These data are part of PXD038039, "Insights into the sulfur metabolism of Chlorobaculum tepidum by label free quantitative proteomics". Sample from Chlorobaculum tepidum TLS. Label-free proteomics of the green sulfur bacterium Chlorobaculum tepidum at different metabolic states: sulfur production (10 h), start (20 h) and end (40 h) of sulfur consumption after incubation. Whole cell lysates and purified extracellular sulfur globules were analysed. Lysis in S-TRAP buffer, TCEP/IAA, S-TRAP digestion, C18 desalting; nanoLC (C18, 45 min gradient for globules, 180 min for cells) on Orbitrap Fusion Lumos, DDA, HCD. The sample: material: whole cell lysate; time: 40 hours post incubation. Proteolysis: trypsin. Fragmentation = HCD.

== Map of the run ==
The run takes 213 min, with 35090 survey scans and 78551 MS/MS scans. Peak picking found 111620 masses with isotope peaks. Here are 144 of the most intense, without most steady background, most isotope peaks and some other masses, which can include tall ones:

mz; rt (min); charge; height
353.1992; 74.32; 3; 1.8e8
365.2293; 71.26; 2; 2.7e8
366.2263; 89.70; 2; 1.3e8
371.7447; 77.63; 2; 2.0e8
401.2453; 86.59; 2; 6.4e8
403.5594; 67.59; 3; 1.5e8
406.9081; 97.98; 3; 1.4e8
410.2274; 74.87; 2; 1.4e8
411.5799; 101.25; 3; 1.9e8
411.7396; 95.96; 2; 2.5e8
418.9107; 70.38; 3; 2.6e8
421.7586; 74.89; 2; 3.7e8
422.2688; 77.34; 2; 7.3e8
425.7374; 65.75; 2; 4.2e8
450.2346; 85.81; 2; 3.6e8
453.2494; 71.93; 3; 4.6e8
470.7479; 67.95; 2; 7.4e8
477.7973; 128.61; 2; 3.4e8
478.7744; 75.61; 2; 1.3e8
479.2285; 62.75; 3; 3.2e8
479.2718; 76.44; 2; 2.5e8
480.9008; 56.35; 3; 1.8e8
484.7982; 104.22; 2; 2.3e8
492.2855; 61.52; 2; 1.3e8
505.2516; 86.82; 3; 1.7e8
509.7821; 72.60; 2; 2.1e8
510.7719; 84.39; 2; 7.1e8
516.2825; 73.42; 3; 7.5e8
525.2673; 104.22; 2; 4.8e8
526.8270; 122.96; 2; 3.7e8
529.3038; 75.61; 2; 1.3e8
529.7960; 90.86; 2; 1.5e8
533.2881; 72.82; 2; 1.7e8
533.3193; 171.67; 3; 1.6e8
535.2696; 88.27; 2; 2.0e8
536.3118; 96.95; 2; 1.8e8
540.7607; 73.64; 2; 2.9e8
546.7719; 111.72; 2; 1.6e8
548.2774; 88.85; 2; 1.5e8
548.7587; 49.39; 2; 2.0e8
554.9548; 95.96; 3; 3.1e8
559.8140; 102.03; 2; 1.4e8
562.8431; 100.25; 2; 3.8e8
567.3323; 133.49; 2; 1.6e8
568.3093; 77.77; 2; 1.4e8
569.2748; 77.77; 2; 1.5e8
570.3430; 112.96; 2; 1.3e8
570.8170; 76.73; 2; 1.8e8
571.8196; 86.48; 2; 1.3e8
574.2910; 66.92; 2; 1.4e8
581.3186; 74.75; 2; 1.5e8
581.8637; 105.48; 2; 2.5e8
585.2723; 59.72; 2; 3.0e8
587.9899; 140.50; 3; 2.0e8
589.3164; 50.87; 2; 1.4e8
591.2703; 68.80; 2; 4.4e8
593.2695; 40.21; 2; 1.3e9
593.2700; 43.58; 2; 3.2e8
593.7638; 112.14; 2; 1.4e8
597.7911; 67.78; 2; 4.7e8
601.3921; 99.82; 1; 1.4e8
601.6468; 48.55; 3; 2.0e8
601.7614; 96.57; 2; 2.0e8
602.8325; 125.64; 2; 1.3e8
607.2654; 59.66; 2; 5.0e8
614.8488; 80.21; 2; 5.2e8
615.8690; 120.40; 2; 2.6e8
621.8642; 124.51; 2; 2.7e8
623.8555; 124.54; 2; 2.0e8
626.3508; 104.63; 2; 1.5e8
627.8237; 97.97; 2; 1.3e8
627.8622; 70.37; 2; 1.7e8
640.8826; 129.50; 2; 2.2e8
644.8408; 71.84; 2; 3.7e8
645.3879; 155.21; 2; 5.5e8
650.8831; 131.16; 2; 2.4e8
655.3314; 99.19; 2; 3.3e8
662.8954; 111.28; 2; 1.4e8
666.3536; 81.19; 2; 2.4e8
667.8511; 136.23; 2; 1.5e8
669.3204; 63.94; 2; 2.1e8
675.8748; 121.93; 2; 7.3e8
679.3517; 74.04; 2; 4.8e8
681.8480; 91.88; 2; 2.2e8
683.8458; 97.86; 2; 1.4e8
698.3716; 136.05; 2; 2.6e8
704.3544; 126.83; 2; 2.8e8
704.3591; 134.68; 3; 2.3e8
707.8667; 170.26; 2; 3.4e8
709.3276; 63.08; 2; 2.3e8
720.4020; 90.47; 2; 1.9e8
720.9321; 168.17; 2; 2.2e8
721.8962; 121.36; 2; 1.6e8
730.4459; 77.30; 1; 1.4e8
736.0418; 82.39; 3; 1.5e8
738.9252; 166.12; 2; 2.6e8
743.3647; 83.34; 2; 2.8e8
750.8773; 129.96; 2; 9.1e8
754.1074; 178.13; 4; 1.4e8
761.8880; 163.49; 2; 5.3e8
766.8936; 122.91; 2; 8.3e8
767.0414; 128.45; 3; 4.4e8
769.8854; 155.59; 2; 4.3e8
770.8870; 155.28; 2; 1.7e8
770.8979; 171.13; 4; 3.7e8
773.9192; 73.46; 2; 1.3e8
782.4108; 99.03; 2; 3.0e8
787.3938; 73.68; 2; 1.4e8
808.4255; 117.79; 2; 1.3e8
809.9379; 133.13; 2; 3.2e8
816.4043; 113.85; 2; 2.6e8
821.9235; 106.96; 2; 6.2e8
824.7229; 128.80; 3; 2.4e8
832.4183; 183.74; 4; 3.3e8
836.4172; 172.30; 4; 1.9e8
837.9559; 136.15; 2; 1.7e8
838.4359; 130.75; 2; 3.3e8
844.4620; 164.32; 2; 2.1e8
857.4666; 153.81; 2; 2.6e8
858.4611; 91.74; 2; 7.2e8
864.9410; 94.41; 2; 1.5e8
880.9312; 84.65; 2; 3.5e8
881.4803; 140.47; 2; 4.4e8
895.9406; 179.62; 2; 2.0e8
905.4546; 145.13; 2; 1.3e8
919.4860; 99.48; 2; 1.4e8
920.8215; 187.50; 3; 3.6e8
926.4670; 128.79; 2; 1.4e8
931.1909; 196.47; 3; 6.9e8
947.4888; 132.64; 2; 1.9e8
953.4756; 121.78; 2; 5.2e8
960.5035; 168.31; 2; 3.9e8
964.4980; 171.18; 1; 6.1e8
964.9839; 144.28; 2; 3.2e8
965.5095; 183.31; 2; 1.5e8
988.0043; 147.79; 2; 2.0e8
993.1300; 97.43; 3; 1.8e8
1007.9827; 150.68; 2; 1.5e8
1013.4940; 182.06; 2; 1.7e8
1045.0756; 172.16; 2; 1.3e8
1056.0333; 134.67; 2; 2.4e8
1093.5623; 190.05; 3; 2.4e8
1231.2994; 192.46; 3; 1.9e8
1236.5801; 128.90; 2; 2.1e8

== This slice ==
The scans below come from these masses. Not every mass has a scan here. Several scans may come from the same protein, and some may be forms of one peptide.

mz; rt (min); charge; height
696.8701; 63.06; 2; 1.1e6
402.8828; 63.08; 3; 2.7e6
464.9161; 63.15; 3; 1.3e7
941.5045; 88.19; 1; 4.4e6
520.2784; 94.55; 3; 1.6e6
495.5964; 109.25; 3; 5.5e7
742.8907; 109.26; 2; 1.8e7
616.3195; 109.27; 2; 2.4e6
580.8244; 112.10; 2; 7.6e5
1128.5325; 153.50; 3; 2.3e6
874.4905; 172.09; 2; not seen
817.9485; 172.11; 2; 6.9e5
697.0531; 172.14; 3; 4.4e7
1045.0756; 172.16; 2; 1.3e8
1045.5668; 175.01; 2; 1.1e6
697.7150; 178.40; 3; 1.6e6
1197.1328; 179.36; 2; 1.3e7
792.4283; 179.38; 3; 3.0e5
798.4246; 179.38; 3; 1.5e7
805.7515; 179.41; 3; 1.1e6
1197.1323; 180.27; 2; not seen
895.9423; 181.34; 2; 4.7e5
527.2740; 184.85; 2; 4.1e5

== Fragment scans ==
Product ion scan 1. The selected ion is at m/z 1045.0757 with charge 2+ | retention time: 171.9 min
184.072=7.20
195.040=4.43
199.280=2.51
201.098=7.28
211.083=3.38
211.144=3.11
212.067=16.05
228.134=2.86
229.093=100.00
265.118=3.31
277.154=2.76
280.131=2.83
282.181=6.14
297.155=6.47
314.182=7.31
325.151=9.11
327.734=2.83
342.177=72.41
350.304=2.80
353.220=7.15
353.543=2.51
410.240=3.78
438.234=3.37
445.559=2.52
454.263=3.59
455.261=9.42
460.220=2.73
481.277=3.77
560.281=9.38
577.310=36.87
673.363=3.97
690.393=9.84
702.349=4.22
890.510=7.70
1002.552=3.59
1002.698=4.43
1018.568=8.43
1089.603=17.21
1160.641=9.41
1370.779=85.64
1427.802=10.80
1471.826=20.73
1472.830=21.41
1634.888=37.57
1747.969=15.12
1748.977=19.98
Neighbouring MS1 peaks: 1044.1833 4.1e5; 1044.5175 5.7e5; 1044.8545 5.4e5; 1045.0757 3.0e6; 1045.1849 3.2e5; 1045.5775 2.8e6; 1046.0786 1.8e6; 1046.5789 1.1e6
Peak annotations: 201.098: a2+, 211.083: b2-H2O+, 211.144: int(PL), 212.067: b2-NH3+, 228.134: int(NI), 229.093: b2+, 265.118: int(YT), 277.154: int(IY), 282.181: int(PLA), 314.182: a3+, 325.151: b3-NH3+, 342.177: b3+, 353.220: int(PLAA), 438.234: b4-NH3+, 455.261: b4+, 481.277: int(PLAAQ), 560.281: y5-NH3+, 577.310: y5+, 673.363: y6-NH3+, 690.393: y6+, 702.349: b6-NH3+, 890.510: y8+, 1018.568: y9+, 1089.603: y10+, 1160.641: y11+, 1370.779: y13+, 1471.826: y14+, 1472.830: y14+ isotope, 1634.888: y15+, 1747.969: y16+, 1748.977: y16+ isotope
Interpretation: NNIIYTPLAAQSILPGFTR (very strong, 99%)

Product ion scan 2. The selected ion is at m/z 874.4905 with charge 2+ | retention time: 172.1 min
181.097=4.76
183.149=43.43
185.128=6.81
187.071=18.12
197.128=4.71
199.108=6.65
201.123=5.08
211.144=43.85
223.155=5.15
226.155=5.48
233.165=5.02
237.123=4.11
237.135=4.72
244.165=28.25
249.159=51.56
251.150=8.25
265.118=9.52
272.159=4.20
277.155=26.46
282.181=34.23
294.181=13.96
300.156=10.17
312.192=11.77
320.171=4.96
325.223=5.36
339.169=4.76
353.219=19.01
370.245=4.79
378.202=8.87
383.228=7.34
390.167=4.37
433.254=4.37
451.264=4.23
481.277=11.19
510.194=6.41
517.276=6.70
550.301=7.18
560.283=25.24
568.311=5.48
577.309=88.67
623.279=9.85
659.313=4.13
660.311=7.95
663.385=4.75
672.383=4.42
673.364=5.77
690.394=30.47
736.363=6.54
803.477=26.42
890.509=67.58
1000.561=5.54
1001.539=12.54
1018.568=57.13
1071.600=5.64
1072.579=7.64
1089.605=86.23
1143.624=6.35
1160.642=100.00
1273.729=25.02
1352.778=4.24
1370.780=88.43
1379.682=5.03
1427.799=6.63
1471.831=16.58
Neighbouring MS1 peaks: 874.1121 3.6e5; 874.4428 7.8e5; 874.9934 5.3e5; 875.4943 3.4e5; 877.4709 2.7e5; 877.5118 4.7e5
Compared with scan 1, this peptide measures about 341.17 Da lighter. Shared peaks include scan 1's y5+, y6+, y8+, y9+, y10+, y11+, y13+ and y14+.
Peak annotations: 181.097: int(TP-H2O), 183.149: int(PL-CO), 185.128: int(LA), 199.108: int(TP), 201.123: int(SI), 211.144: int(PL), 237.123: int(YT-CO), 249.159: a2+, 265.118: int(YT), 277.155: b2+, 282.181: int(PLA), 294.181: int(TPL-H2O), 312.192: int(TPL), 353.219: int(PLAA), 378.202: b3+, 383.228: int(TPLA), 481.277: int(PLAAQ), 560.283: y5-NH3+, 568.311: int(PLAAQS), 577.309: y5+, 672.383: y6-H2O+, 673.364: y6-NH3+, 690.394: y6+, 803.477: y7+, 890.509: y8+, 1000.561: y9-H2O+, 1001.539: y9-NH3+, 1018.568: y9+, 1071.600: y10-H2O+, 1072.579: y10-NH3+, 1089.605: y10+, 1143.624: y11-NH3+, 1160.642: y11+, 1273.729: y12+, 1352.778: y13-H2O+, 1370.780: y13+, 1471.831: y14+
Interpretation: IYTPLAAQSILPGFTR (very strong, 99%)

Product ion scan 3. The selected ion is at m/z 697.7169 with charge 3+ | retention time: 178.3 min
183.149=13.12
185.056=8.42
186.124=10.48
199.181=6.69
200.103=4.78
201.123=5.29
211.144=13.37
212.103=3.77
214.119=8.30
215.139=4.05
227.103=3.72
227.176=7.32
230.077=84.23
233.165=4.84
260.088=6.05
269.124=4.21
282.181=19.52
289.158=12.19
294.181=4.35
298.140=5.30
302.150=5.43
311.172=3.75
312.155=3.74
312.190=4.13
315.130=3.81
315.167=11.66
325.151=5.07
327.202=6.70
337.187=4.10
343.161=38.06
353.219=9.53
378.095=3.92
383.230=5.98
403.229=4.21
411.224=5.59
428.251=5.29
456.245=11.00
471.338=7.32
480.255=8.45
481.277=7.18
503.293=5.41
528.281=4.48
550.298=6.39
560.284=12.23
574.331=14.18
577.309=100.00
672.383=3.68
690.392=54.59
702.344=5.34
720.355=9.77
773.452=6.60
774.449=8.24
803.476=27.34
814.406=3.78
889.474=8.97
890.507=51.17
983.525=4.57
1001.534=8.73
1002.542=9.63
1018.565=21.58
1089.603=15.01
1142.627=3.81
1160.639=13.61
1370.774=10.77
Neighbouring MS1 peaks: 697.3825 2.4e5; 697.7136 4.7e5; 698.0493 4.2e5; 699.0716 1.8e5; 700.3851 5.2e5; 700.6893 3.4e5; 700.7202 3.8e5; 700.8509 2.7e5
Peak annotations: 183.149: int(PL-CO), 199.181: int(II-CO), 200.103: int(AQ), 201.123: int(SI), 211.144: int(PL), 227.176: int(II), 230.077: b2+, 282.181: int(PLA), 289.158: y5++, 294.181: int(TPL-H2O), 302.150: int(PGF), 312.190: int(TPL), 315.167: a3+, 325.151: b3-H2O+, 337.187: y6-NH3++, 343.161: b3+, 353.219: int(PLAA), 383.230: int(TPLA), 428.251: a4+, 456.245: b4+, 480.255: y4+, 481.277: int(PLAAQ), 560.284: y5-NH3+, 577.309: y5+, 672.383: y6-H2O+, 690.392: y6+, 702.344: b6-H2O+, 720.355: b6+, 803.476: y7+, 890.507: y8+, 983.525: b9-H2O+, 1001.534: b9+, 1002.542: b9+ isotope, 1018.565: y9+, 1089.603: y10+, 1142.627: y11-H2O+, 1160.639: y11+, 1370.774: y13+
Interpretation: N[Deamidated]NIIYTPLAAQSILPGFTR at M+1 (weak, 55%); or NN[Deamidated]IIYTPLAAQSILPGFTR at M+1 (very weak, 35%)

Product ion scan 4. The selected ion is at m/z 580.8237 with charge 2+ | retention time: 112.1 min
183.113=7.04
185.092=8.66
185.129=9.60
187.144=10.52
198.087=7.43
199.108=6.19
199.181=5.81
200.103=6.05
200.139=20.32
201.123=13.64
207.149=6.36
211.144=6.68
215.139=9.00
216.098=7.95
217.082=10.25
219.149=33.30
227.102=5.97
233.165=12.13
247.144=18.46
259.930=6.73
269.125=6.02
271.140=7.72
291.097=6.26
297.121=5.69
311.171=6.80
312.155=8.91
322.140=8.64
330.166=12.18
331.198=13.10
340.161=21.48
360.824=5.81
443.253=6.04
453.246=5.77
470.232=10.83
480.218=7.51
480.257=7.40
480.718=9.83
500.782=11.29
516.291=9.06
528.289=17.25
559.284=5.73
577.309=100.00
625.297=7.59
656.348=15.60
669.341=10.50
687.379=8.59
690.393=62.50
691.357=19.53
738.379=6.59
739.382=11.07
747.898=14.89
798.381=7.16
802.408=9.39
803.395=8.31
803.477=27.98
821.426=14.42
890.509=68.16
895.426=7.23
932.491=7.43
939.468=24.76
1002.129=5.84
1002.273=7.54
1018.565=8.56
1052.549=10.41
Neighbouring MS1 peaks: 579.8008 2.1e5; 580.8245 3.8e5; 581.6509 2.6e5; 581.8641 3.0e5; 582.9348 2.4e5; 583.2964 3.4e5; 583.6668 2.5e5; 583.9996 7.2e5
Against scan 2, the neutral mass is about 587.33 Da lighter. The peaks in common include that scan's y5+, y6+, y7+, y8+ and y9+.
Peak annotations: 271.140: b3+, 340.161: b4-H2O+, 453.246: b5-H2O+, 480.257: y4+, 500.782: y9-H2O++, 577.309: y5+, 690.393: y6+, 803.477: y7+, 890.509: y8+, 1018.565: y9+
Interpretation: AAQSILPGFTR (very strong, 99%)

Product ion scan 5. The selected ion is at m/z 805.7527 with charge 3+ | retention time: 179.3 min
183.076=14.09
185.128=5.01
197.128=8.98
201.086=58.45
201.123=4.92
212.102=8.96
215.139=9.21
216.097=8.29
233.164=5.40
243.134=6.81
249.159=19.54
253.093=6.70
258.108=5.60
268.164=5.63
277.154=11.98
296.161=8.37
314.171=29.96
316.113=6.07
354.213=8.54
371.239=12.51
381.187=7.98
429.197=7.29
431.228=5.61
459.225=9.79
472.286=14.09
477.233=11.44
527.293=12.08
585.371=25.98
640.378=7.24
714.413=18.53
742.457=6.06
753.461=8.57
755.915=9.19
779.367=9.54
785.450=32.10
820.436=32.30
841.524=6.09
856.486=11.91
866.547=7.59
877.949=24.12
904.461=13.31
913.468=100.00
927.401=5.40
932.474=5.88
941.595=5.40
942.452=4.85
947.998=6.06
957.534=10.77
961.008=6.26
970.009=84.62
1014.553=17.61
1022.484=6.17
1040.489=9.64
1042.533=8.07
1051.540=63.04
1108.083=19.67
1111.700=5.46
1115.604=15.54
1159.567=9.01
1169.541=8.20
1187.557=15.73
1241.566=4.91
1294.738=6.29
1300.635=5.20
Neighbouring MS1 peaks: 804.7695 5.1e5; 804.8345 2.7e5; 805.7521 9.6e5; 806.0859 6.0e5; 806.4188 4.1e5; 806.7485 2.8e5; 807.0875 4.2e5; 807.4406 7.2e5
Peak annotations: 183.076: b2-H2O+, 185.128: int(AL), 197.128: int(PV), 201.086: b2+, 215.139: int(LT), 243.134: int(EI), 249.159: int(LY-CO), 277.154: int(LY), 296.161: b3-H2O+, 314.171: b3+, 354.213: y3-NH3+, 371.239: y3+, 459.225: b4-H2O+, 472.286: y4+, 477.233: b4+, 585.371: y5+, 714.413: y6+, 785.450: y7+, 820.436: y15++, 856.486: y8+, 877.949: y16++, 904.461: y17-H2O++, 913.468: y17++, 927.401: b8+, 957.534: y9+, 961.008: y18-H2O++, 970.009: y18++, 1014.553: y10+, 1022.484: b9-H2O+, 1040.489: b9+, 1042.533: y19-H2O++, 1051.540: y19++, 1108.083: y20++, 1115.604: y11+, 1159.567: a10+, 1169.541: b10-H2O+, 1187.557: b10+, 1300.635: b11+
Interpretation: EALYIADEIFLTGTAAEITPVR with a sodium ion in place of a proton (+21.982 Da); the site is not settled (strong, 90%)

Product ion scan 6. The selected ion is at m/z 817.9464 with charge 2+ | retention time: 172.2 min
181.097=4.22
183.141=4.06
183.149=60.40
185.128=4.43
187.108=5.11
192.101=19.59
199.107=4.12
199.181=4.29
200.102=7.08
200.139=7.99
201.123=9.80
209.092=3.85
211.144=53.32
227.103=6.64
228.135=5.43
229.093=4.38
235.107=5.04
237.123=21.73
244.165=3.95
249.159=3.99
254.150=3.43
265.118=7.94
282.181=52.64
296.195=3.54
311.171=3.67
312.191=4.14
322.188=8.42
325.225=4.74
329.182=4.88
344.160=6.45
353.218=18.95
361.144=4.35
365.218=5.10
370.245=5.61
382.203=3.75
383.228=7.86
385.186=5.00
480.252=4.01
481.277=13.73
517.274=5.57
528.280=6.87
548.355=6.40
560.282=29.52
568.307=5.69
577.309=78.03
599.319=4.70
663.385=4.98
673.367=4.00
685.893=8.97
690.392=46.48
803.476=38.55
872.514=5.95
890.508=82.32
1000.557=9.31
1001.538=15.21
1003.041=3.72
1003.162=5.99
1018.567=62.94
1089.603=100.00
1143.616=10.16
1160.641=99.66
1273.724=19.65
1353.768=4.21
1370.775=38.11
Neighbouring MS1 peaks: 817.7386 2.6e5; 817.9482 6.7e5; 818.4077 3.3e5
Against scan 2, the neutral mass is about 113.09 Da lighter. The peaks in common include scan 2's y6+, y7+, y8+, y9+, y10+, y11+, y12+ and y13+. Shifted by that mass: scan 2's b3+ to 265.118 (b2+ here).
Peak annotations: 181.097: int(TP-H2O), 183.149: int(PL-CO), 185.128: int(LA), 199.107: int(TP), 200.102: int(AQ), 201.123: int(SI), 211.144: int(PL), 237.123: a2+, 265.118: b2+, 282.181: int(PLA), 311.171: int(QSI-H2O), 312.191: int(TPL), 329.182: int(QSI), 344.160: b3-H2O+, 353.218: int(PLAA), 383.228: int(TPLA), 480.252: y4+, 481.277: int(PLAAQ), 528.280: b5-H2O+, 560.282: y5-NH3+, 568.307: int(PLAAQS), 577.309: y5+, 599.319: b6-H2O+, 673.367: y6-NH3+, 685.893: y13++, 690.392: y6+, 803.476: y7+, 890.508: y8+, 1000.557: y9-H2O+, 1001.538: y9-NH3+, 1018.567: y9+, 1089.603: y10+, 1143.616: y11-NH3+, 1160.641: y11+, 1273.724: y12+, 1370.775: y13+
Interpretation: YTPLAAQSILPGFTR (very strong, 99%)

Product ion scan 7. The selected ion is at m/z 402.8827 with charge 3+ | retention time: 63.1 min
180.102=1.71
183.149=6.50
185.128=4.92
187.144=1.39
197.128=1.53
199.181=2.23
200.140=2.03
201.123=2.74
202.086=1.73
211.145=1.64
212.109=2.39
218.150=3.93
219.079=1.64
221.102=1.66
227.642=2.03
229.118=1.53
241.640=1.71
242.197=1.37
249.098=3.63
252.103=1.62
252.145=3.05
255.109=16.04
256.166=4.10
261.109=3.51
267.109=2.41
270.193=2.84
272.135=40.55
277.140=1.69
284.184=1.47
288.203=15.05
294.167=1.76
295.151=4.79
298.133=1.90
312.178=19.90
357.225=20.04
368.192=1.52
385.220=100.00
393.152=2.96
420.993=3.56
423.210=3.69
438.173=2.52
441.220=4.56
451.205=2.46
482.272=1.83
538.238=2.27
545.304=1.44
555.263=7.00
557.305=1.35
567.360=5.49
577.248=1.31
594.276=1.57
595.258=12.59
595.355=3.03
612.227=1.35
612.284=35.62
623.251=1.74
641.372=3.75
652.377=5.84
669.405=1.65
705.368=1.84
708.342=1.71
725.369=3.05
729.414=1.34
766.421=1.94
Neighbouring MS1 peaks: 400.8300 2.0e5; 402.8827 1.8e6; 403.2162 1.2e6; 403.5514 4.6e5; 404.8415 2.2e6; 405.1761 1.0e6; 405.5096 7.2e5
Peak annotations: 183.149: int(IP-CO), 211.145: int(IP), 212.109: y3-H2O++, 241.640: b4++, 242.197: int(RI-CO), 249.098: int(EH-H2O), 255.109: b2-NH3+, 267.109: int(EH), 270.193: int(RI), 272.135: b2+, 294.167: y2-H2O+, 295.151: y2-NH3+, 298.133: y5-NH3++, 312.178: y2+, 357.225: a3+, 368.192: b3-NH3+, 385.220: b3+, 423.210: y3-H2O+, 438.173: int(GNEH), 441.220: y3+, 482.272: b4+, 538.238: y4-NH3+, 555.263: y4+, 567.360: a5+, 594.276: y5-H2O+, 595.258: y5-NH3+, 595.355: b5+, 612.284: y5+, 652.377: b6+, 708.342: y6-NH3+, 725.369: y6+, 766.421: b7+
Interpretation: DRIPIGNEHR (very strong, 99%)

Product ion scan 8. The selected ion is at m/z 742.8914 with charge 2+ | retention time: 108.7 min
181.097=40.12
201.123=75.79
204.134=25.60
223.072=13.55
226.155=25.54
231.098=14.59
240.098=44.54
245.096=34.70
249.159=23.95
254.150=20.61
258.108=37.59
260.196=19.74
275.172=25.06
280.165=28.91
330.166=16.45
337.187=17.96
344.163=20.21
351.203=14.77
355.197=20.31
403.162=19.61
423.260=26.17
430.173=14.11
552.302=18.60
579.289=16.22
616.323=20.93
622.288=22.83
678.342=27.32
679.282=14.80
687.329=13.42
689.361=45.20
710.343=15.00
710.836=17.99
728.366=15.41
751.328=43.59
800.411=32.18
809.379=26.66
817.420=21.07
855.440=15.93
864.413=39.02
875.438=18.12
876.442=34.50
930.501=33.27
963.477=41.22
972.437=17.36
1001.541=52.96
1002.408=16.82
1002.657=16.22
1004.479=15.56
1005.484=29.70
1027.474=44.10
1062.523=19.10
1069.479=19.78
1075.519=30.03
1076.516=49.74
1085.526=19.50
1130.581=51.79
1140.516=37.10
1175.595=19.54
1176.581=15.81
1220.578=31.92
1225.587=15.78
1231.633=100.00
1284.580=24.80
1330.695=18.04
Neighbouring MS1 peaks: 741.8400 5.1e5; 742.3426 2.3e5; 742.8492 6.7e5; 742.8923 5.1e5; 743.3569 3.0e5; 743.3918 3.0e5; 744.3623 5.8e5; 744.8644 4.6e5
Peak annotations: 226.155: a3+, 254.150: b3+, 260.196: y2+, 337.187: b4-H2O+, 355.197: b4+, 423.260: y3+, 430.173: int(HEY), 552.302: y4+, 616.323: y10++, 689.361: y5+, 817.420: y6+, 930.501: y7+, 1001.541: y8+, 1062.523: b10+, 1130.581: y9+, 1225.587: b11+, 1231.633: y10+, 1330.695: y11+
Interpretation: GPVTEALQHEYLK (very strong, 99%)
Likely also present: TVEQYIEM[Oxidation]EAAGK (2+, m/z 742.85): 201.123: b2+, 204.134: y2+, 275.172: y3+, 330.166: b3+, 622.288: y6+, 751.328: y7+, 864.413: y8+, 1027.474: y9+, 1284.580: y11+

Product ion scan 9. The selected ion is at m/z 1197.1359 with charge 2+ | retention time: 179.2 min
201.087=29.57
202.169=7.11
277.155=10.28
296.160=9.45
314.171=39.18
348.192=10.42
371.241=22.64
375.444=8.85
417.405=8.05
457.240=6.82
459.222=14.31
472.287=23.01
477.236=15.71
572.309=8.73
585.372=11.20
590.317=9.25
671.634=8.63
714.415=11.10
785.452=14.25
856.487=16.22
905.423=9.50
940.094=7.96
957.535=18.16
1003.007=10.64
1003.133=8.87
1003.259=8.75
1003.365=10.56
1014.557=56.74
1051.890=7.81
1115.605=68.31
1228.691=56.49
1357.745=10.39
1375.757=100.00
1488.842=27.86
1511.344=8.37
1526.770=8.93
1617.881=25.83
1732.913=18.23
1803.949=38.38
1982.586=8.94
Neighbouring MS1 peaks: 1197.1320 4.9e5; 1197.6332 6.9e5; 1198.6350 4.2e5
Against scan 5, the neutral mass is about 21.98 Da lighter. The peaks in common include scan 5's y4+, y5+, y6+, y7+, y8+, y9+, y10+ and y11+. Moved by the same mass: scan 5's b8+ to 905.423.
Peak annotations: 201.087: b2+, 277.155: int(LY), 296.160: b3-H2O+, 314.171: b3+, 348.192: int(ALY), 371.241: y3+, 459.222: b4-H2O+, 472.287: y4+, 477.236: b4+, 572.309: b5-H2O+, 585.372: y5+, 590.317: b5+, 714.415: y6+, 785.452: y7+, 856.487: y8+, 905.423: b8+, 957.535: y9+, 1014.557: y10+, 1115.605: y11+, 1228.691: y12+, 1357.745: y13-H2O+, 1375.757: y13+, 1488.842: y14+, 1617.881: y15+, 1732.913: y16+, 1803.949: y17+
Interpretation: EALYIADEIFLTGTAAEITPVR (very strong, 99%)

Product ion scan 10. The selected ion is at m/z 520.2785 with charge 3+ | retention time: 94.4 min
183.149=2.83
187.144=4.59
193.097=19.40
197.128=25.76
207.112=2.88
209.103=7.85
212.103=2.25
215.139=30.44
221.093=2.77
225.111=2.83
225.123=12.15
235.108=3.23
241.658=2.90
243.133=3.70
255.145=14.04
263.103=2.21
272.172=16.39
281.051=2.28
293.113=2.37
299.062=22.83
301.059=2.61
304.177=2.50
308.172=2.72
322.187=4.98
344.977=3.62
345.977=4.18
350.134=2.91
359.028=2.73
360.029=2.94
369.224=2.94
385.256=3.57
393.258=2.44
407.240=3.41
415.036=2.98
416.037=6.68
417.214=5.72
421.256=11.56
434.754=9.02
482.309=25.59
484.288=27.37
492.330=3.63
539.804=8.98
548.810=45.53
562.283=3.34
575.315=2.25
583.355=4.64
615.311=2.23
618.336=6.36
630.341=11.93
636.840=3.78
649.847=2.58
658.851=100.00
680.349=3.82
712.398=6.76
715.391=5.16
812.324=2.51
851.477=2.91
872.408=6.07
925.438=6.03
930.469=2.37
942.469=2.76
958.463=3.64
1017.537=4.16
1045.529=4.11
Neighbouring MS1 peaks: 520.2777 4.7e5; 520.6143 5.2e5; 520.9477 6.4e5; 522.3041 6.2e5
Peak annotations: 193.097: int(GY-CO), 215.139: a2+, 221.093: int(GY), 225.123: b2-H2O+, 241.658: y4++, 243.133: b2+, 255.145: y2-NH3+, 272.172: y2+, 293.113: int(YE), 350.134: int(GYE), 385.256: y3+, 434.754: y7++, 482.309: y4+, 484.288: y8++, 539.804: y9-H2O++, 548.810: y9++, 583.355: y5+, 630.341: y10++, 649.847: y11-H2O++, 658.851: y11++, 712.398: y6+, 715.391: y12++, 851.477: y7-NH3+, 958.463: b8-H2O+
Interpretation: ELGYEVRETPIPR (very strong, 99%)

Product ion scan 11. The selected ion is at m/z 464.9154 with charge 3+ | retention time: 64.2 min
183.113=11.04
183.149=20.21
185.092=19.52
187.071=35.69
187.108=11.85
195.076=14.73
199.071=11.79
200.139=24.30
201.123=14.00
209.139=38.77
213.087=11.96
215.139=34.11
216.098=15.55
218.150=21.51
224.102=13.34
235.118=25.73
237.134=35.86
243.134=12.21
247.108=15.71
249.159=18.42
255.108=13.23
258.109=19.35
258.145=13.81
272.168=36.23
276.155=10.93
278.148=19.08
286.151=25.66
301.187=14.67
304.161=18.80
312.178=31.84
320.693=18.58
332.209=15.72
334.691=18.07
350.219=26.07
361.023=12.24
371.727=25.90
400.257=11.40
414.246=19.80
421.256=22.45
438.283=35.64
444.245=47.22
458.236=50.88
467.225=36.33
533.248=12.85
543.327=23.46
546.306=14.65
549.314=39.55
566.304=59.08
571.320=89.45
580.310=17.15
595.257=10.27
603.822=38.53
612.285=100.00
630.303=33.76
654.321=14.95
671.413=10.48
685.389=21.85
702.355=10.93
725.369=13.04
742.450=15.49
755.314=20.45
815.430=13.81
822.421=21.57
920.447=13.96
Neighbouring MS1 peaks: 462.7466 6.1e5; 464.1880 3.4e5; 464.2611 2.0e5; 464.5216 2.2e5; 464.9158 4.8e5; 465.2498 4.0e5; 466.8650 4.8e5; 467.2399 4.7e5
Against scan 7, this peptide measures about 186.10 Da heavier. Shared peaks include scan 7's y2+, y5+ and y6+. Moved by the same mass, divided by the ion's charge: scan 7's b2+ to 458.236 (b4+ here), b3+ to 571.320 (b5+ here), b4++ to 334.691 (b6++ here).
Peak annotations: 187.108: b2+, 312.178: y2+, 334.691: b6++, 458.236: b4+, 543.327: a5+, 546.306: y9++, 571.320: b5+, 595.257: y5-NH3+, 603.822: y10++, 612.285: y5+, 725.369: y6+, 822.421: y7+
Interpretation: SVDRIPIGNEHR (very strong, 99%)
Likely also present: HVIAQVNPNM[Oxidation]PR (3+, m/z 464.58): 237.134: b2+, 350.219: b3+, 421.256: b4+, 533.248: y4+, 549.314: b5+, 630.303: y5+

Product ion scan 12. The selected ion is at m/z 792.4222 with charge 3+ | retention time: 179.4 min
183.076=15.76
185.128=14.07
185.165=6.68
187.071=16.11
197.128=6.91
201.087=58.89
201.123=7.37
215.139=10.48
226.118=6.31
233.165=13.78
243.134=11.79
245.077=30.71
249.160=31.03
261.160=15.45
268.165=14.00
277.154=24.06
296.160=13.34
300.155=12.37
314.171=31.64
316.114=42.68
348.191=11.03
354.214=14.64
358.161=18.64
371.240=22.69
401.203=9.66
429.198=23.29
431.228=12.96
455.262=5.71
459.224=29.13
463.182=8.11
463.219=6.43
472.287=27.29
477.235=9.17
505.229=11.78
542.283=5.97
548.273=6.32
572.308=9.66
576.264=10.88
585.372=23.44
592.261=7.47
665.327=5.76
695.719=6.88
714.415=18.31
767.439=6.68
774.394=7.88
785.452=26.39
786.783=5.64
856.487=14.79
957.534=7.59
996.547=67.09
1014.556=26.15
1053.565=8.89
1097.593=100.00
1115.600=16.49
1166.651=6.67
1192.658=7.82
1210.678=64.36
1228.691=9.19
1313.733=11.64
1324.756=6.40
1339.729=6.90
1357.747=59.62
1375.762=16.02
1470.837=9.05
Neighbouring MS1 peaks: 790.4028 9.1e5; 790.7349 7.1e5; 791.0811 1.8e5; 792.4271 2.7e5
Peak annotations: no assignments
Interpretation: unknown

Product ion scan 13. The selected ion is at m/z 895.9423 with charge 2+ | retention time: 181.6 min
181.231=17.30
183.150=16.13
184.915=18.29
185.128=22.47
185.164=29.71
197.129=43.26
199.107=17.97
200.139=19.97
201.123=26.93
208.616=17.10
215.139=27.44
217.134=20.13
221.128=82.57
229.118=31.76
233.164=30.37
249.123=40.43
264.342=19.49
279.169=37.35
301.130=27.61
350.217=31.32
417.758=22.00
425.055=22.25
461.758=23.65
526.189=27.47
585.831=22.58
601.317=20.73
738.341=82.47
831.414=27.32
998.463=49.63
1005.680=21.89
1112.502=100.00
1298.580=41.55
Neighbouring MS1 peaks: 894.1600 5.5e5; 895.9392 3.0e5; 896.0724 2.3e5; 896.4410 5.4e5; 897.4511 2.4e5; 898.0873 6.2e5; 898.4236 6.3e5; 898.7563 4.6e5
Peak annotations: 185.164: a2+, 279.169: y2+, 350.217: b3+, 738.341: b7+, 998.463: b9+, 1112.502: b10+, 1298.580: b11+
Interpretation: IVHSGEDPYNWLTFI (strong, 90%)

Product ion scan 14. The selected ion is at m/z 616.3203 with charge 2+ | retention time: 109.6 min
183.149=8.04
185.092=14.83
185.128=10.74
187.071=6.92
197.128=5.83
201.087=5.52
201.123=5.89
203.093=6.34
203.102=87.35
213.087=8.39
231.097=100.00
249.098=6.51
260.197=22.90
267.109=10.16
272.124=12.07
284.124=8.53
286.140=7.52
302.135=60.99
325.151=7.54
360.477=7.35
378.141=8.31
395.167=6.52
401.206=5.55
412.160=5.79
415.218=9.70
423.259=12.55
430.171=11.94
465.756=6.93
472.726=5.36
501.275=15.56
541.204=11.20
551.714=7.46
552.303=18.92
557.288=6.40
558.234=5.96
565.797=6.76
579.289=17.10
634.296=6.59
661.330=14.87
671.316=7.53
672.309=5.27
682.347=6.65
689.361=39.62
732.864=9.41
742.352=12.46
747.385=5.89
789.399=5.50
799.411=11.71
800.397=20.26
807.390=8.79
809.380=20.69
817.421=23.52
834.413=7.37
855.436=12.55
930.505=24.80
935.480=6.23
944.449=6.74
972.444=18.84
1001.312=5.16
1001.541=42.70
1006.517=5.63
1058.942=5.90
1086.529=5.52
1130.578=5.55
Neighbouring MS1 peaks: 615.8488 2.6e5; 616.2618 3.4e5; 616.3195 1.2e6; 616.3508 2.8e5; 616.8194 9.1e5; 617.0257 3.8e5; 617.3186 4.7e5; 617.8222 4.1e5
Compared with scan 8, this peptide measures about 253.14 Da lighter. The two peak together, so the shorter may have broken off the longer in the ion source. Recurring here: that scan's y2+, y3+, y4+, y5+, y6+, y7+, y8+ and y9+. Shifted by that mass: that scan's b10+ to 809.380 (b7+ here), b11+ to 972.444 (b8+ here).
Peak annotations: 185.128: int(AL), 201.087: int(EA), 203.102: a2+, 213.087: b2-H2O+, 231.097: b2+, 249.098: int(HE-H2O), 260.197: y2+, 267.109: int(HE), 284.124: b3-H2O+, 302.135: b3+, 395.167: int(QHE), 412.160: int(HEY-H2O), 415.218: b4+, 423.259: y3+, 430.171: int(HEY), 465.756: y7++, 501.275: y8++, 552.303: y4+, 557.288: y9-NH3++, 558.234: int(QHEY), 565.797: y9++, 689.361: y5+, 799.411: y6-H2O+, 800.397: y6-NH3+, 809.380: b7+, 817.421: y6+, 930.505: y7+, 944.449: a8+, 972.444: b8+, 1001.541: y8+, 1130.578: y9+
Interpretation: TEALQHEYLK (very strong, 99%)

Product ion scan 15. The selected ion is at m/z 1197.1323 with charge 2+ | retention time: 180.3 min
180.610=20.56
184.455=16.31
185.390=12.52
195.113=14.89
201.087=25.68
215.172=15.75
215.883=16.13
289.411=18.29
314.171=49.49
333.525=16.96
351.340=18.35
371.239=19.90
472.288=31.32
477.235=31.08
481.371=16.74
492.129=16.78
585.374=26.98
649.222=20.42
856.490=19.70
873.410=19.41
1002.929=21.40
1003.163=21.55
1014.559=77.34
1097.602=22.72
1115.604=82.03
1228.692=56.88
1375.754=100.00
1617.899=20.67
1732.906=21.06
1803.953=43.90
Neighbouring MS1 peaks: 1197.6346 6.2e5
Same precursor as scan 9. Recurring here: scan 9's y8+, y10+, y11+, y12+, y13+, y15+, y16+ and y17+.
Peak annotations: 201.087: b2+, 314.171: b3+, 371.239: y3+, 472.288: y4+, 477.235: b4+, 585.374: y5+, 856.490: y8+, 1014.559: y10+, 1097.602: y11-H2O+, 1115.604: y11+, 1228.692: y12+, 1375.754: y13+, 1617.899: y15+, 1732.906: y16+, 1803.953: y17+
Interpretation: EALYIADEIFLTGTAAEITPVR (very strong, 99%)

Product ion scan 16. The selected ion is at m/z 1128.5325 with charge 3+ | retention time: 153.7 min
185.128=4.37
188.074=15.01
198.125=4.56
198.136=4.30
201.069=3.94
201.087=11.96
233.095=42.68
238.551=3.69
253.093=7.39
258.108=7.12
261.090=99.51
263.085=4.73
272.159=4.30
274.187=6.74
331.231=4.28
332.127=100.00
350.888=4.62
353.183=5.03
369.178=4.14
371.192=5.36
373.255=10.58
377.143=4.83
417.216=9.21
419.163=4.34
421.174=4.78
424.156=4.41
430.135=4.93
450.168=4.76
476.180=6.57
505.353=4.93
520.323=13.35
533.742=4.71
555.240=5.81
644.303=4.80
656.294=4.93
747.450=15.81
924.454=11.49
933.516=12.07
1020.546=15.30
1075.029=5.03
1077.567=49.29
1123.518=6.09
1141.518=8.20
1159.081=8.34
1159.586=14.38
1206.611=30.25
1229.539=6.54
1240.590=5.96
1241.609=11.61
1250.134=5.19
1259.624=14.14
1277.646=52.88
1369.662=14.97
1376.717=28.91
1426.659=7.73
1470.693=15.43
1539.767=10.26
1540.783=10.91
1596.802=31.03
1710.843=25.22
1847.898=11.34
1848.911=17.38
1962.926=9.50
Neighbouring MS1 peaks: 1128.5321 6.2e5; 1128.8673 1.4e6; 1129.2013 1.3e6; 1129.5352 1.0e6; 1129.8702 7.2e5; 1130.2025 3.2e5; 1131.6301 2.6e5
Peak annotations: 185.128: int(AL), 201.087: int(EA), 233.095: a2+, 253.093: int(DH), 258.108: int(AEG), 261.090: b2+, 272.159: int(ALS), 274.187: y2+, 332.127: b3+, 371.192: int(AEGL), 373.255: y3+, 421.174: int(GYAE), 424.156: int(DHNG), 520.323: y4+, 747.450: y6+, 924.454: y17++, 933.516: y8+, 1020.546: y9+, 1077.567: y10+, 1159.081: y22++, 1159.586: y22++ isotope, 1206.611: y11+, 1277.646: y12+, 1376.717: y13+, 1539.767: y14+, 1540.783: y14+ isotope, 1596.802: y15+, 1710.843: y16+, 1847.898: y17+, 1848.911: y17+ isotope, 1962.926: y18+
Interpretation: MEALSDGYAEGLALDHNGYVAEGSGENIFVVR (very strong, 99%)

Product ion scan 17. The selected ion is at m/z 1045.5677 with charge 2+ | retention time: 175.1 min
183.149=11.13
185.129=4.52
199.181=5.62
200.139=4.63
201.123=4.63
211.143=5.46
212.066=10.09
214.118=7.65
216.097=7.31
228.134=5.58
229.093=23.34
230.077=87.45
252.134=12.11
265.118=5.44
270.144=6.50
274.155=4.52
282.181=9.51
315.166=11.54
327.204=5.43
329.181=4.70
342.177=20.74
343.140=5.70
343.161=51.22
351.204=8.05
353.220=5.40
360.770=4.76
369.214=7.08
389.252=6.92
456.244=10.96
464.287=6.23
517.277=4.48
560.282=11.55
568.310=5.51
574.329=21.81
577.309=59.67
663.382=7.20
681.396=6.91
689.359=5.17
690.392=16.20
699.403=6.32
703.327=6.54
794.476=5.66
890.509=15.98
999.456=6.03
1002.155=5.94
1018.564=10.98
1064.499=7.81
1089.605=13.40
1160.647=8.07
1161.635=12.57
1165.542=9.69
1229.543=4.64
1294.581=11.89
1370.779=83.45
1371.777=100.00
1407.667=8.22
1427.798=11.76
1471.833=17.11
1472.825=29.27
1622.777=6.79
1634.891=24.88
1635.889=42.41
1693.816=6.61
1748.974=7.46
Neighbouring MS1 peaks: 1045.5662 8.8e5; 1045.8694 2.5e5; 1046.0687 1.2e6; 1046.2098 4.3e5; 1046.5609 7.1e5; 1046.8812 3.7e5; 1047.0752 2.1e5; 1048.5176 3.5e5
Compared with scan 1, the neutral mass is about 0.98 Da heavier. Recurring here: scan 1's y6+, y8+, y9+, y10+, y11+, y13+, y14+ and y15+. Moved by the same mass: that scan's b2+ to 230.077, b3+ to 343.161, b4+ to 456.244.
Peak annotations: 183.149: int(PL-CO), 185.129: int(LA), 201.123: int(SI), 211.143: int(PL), 212.066: b2-H2O+, 216.097: int(QS), 230.077: b2+, 265.118: int(YT), 282.181: int(PLA), 315.166: a3+, 329.181: int(QSI), 343.161: b3+, 353.220: int(PLAA), 456.244: b4+, 560.282: y5-NH3+, 568.310: int(PLAAQS), 577.309: y5+, 690.392: y6+, 703.327: b6-NH3+, 890.509: y8+, 1018.564: y9+, 1089.605: y10+, 1160.647: y11+, 1370.779: y13+, 1371.777: y13+ isotope, 1471.833: y14+, 1472.825: y14+ isotope, 1634.891: y15+, 1635.889: y15+ isotope
Interpretation: NN[Deamidated]IIYTPLAAQSILPGFTR (weak, 60%); or N[Deamidated]NIIYTPLAAQSILPGFTR (very weak, 35%)
These differ only in where the modification sits.

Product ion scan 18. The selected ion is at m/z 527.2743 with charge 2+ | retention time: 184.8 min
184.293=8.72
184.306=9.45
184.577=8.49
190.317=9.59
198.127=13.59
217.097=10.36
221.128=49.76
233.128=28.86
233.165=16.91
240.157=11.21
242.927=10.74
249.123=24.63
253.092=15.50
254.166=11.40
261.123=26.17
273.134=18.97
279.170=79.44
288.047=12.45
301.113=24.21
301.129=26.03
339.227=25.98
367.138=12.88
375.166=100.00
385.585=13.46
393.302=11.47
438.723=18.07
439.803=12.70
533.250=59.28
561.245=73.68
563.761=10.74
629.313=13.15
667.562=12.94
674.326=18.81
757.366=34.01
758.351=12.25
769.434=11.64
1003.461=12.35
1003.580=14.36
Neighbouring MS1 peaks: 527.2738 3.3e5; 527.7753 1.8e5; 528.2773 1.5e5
Relative to scan 13, the neutral mass is about 737.34 Da lighter. Shared peaks include that scan's y2+. Shifted by that mass: that scan's b9+ to 261.123 (b2+ here), b10+ to 375.166 (b3+ here), b11+ to 561.245 (b4+ here).
Peak annotations: 221.128: int(TF-CO), 233.128: a2+, 249.123: int(TF), 261.123: b2+, 273.134: int(NW-CO), 279.170: y2+, 301.129: int(NW), 375.166: b3+, 533.250: a4+, 561.245: b4+, 674.326: b5+, 757.366: b6-H2O+, 758.351: b6-NH3+
Interpretation: PYNWLTFI (very strong, 98%)

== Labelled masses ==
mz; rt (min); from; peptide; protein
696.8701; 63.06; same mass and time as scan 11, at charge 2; SVDRIPIGNEHR; ilvE
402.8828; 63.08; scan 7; DRIPIGNEHR; ilvE
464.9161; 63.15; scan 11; SVDRIPIGNEHR; ilvE
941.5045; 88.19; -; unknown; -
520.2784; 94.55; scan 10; ELGYEVRETPIPR; ilvE
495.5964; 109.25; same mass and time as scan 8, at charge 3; GPVTEALQHEYLK; ilvE
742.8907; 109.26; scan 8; GPVTEALQHEYLK; ilvE
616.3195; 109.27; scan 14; TEALQHEYLK; ilvE
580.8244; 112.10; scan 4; AAQSILPGFTR; ilvE
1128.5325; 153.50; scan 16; MEALSDGYAEGLALDHNGYVAEGSGENIFVVR; ilvE
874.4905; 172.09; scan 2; IYTPLAAQSILPGFTR; ilvE
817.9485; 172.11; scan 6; YTPLAAQSILPGFTR; ilvE
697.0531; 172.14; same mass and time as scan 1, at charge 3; NNIIYTPLAAQSILPGFTR; ilvE
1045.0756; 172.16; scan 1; NNIIYTPLAAQSILPGFTR; ilvE
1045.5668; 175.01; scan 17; NN[Deamidated]IIYTPLAAQSILPGFTR (site uncertain); ilvE
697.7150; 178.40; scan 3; N[Deamidated]NIIYTPLAAQSILPGFTR at M+1 (uncertain); ilvE
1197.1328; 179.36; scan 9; EALYIADEIFLTGTAAEITPVR; ilvE
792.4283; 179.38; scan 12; unknown; -
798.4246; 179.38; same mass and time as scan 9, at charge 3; EALYIADEIFLTGTAAEITPVR; ilvE
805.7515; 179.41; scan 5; EALYIADEIFLTGTAAEITPVR and a sodium ion in place of a proton (+21.982 Da), position not fixed by the fragments; ilvE
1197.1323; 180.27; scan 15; EALYIADEIFLTGTAAEITPVR; ilvE
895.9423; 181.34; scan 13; IVHSGEDPYNWLTFI; ilvE
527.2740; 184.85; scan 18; PYNWLTFI; ilvE

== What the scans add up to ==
- Scans 1, 2, 3, 4, 5, 6, 7, 8, 9, 10, 11, 13, 14, 15, 16, 17 and 18: 13 peptides of Branched-chain-amino-acid aminotransferase (ilvE, Q8KC21). These scans cover residues 170-220 and 229-303 of its 303 residues.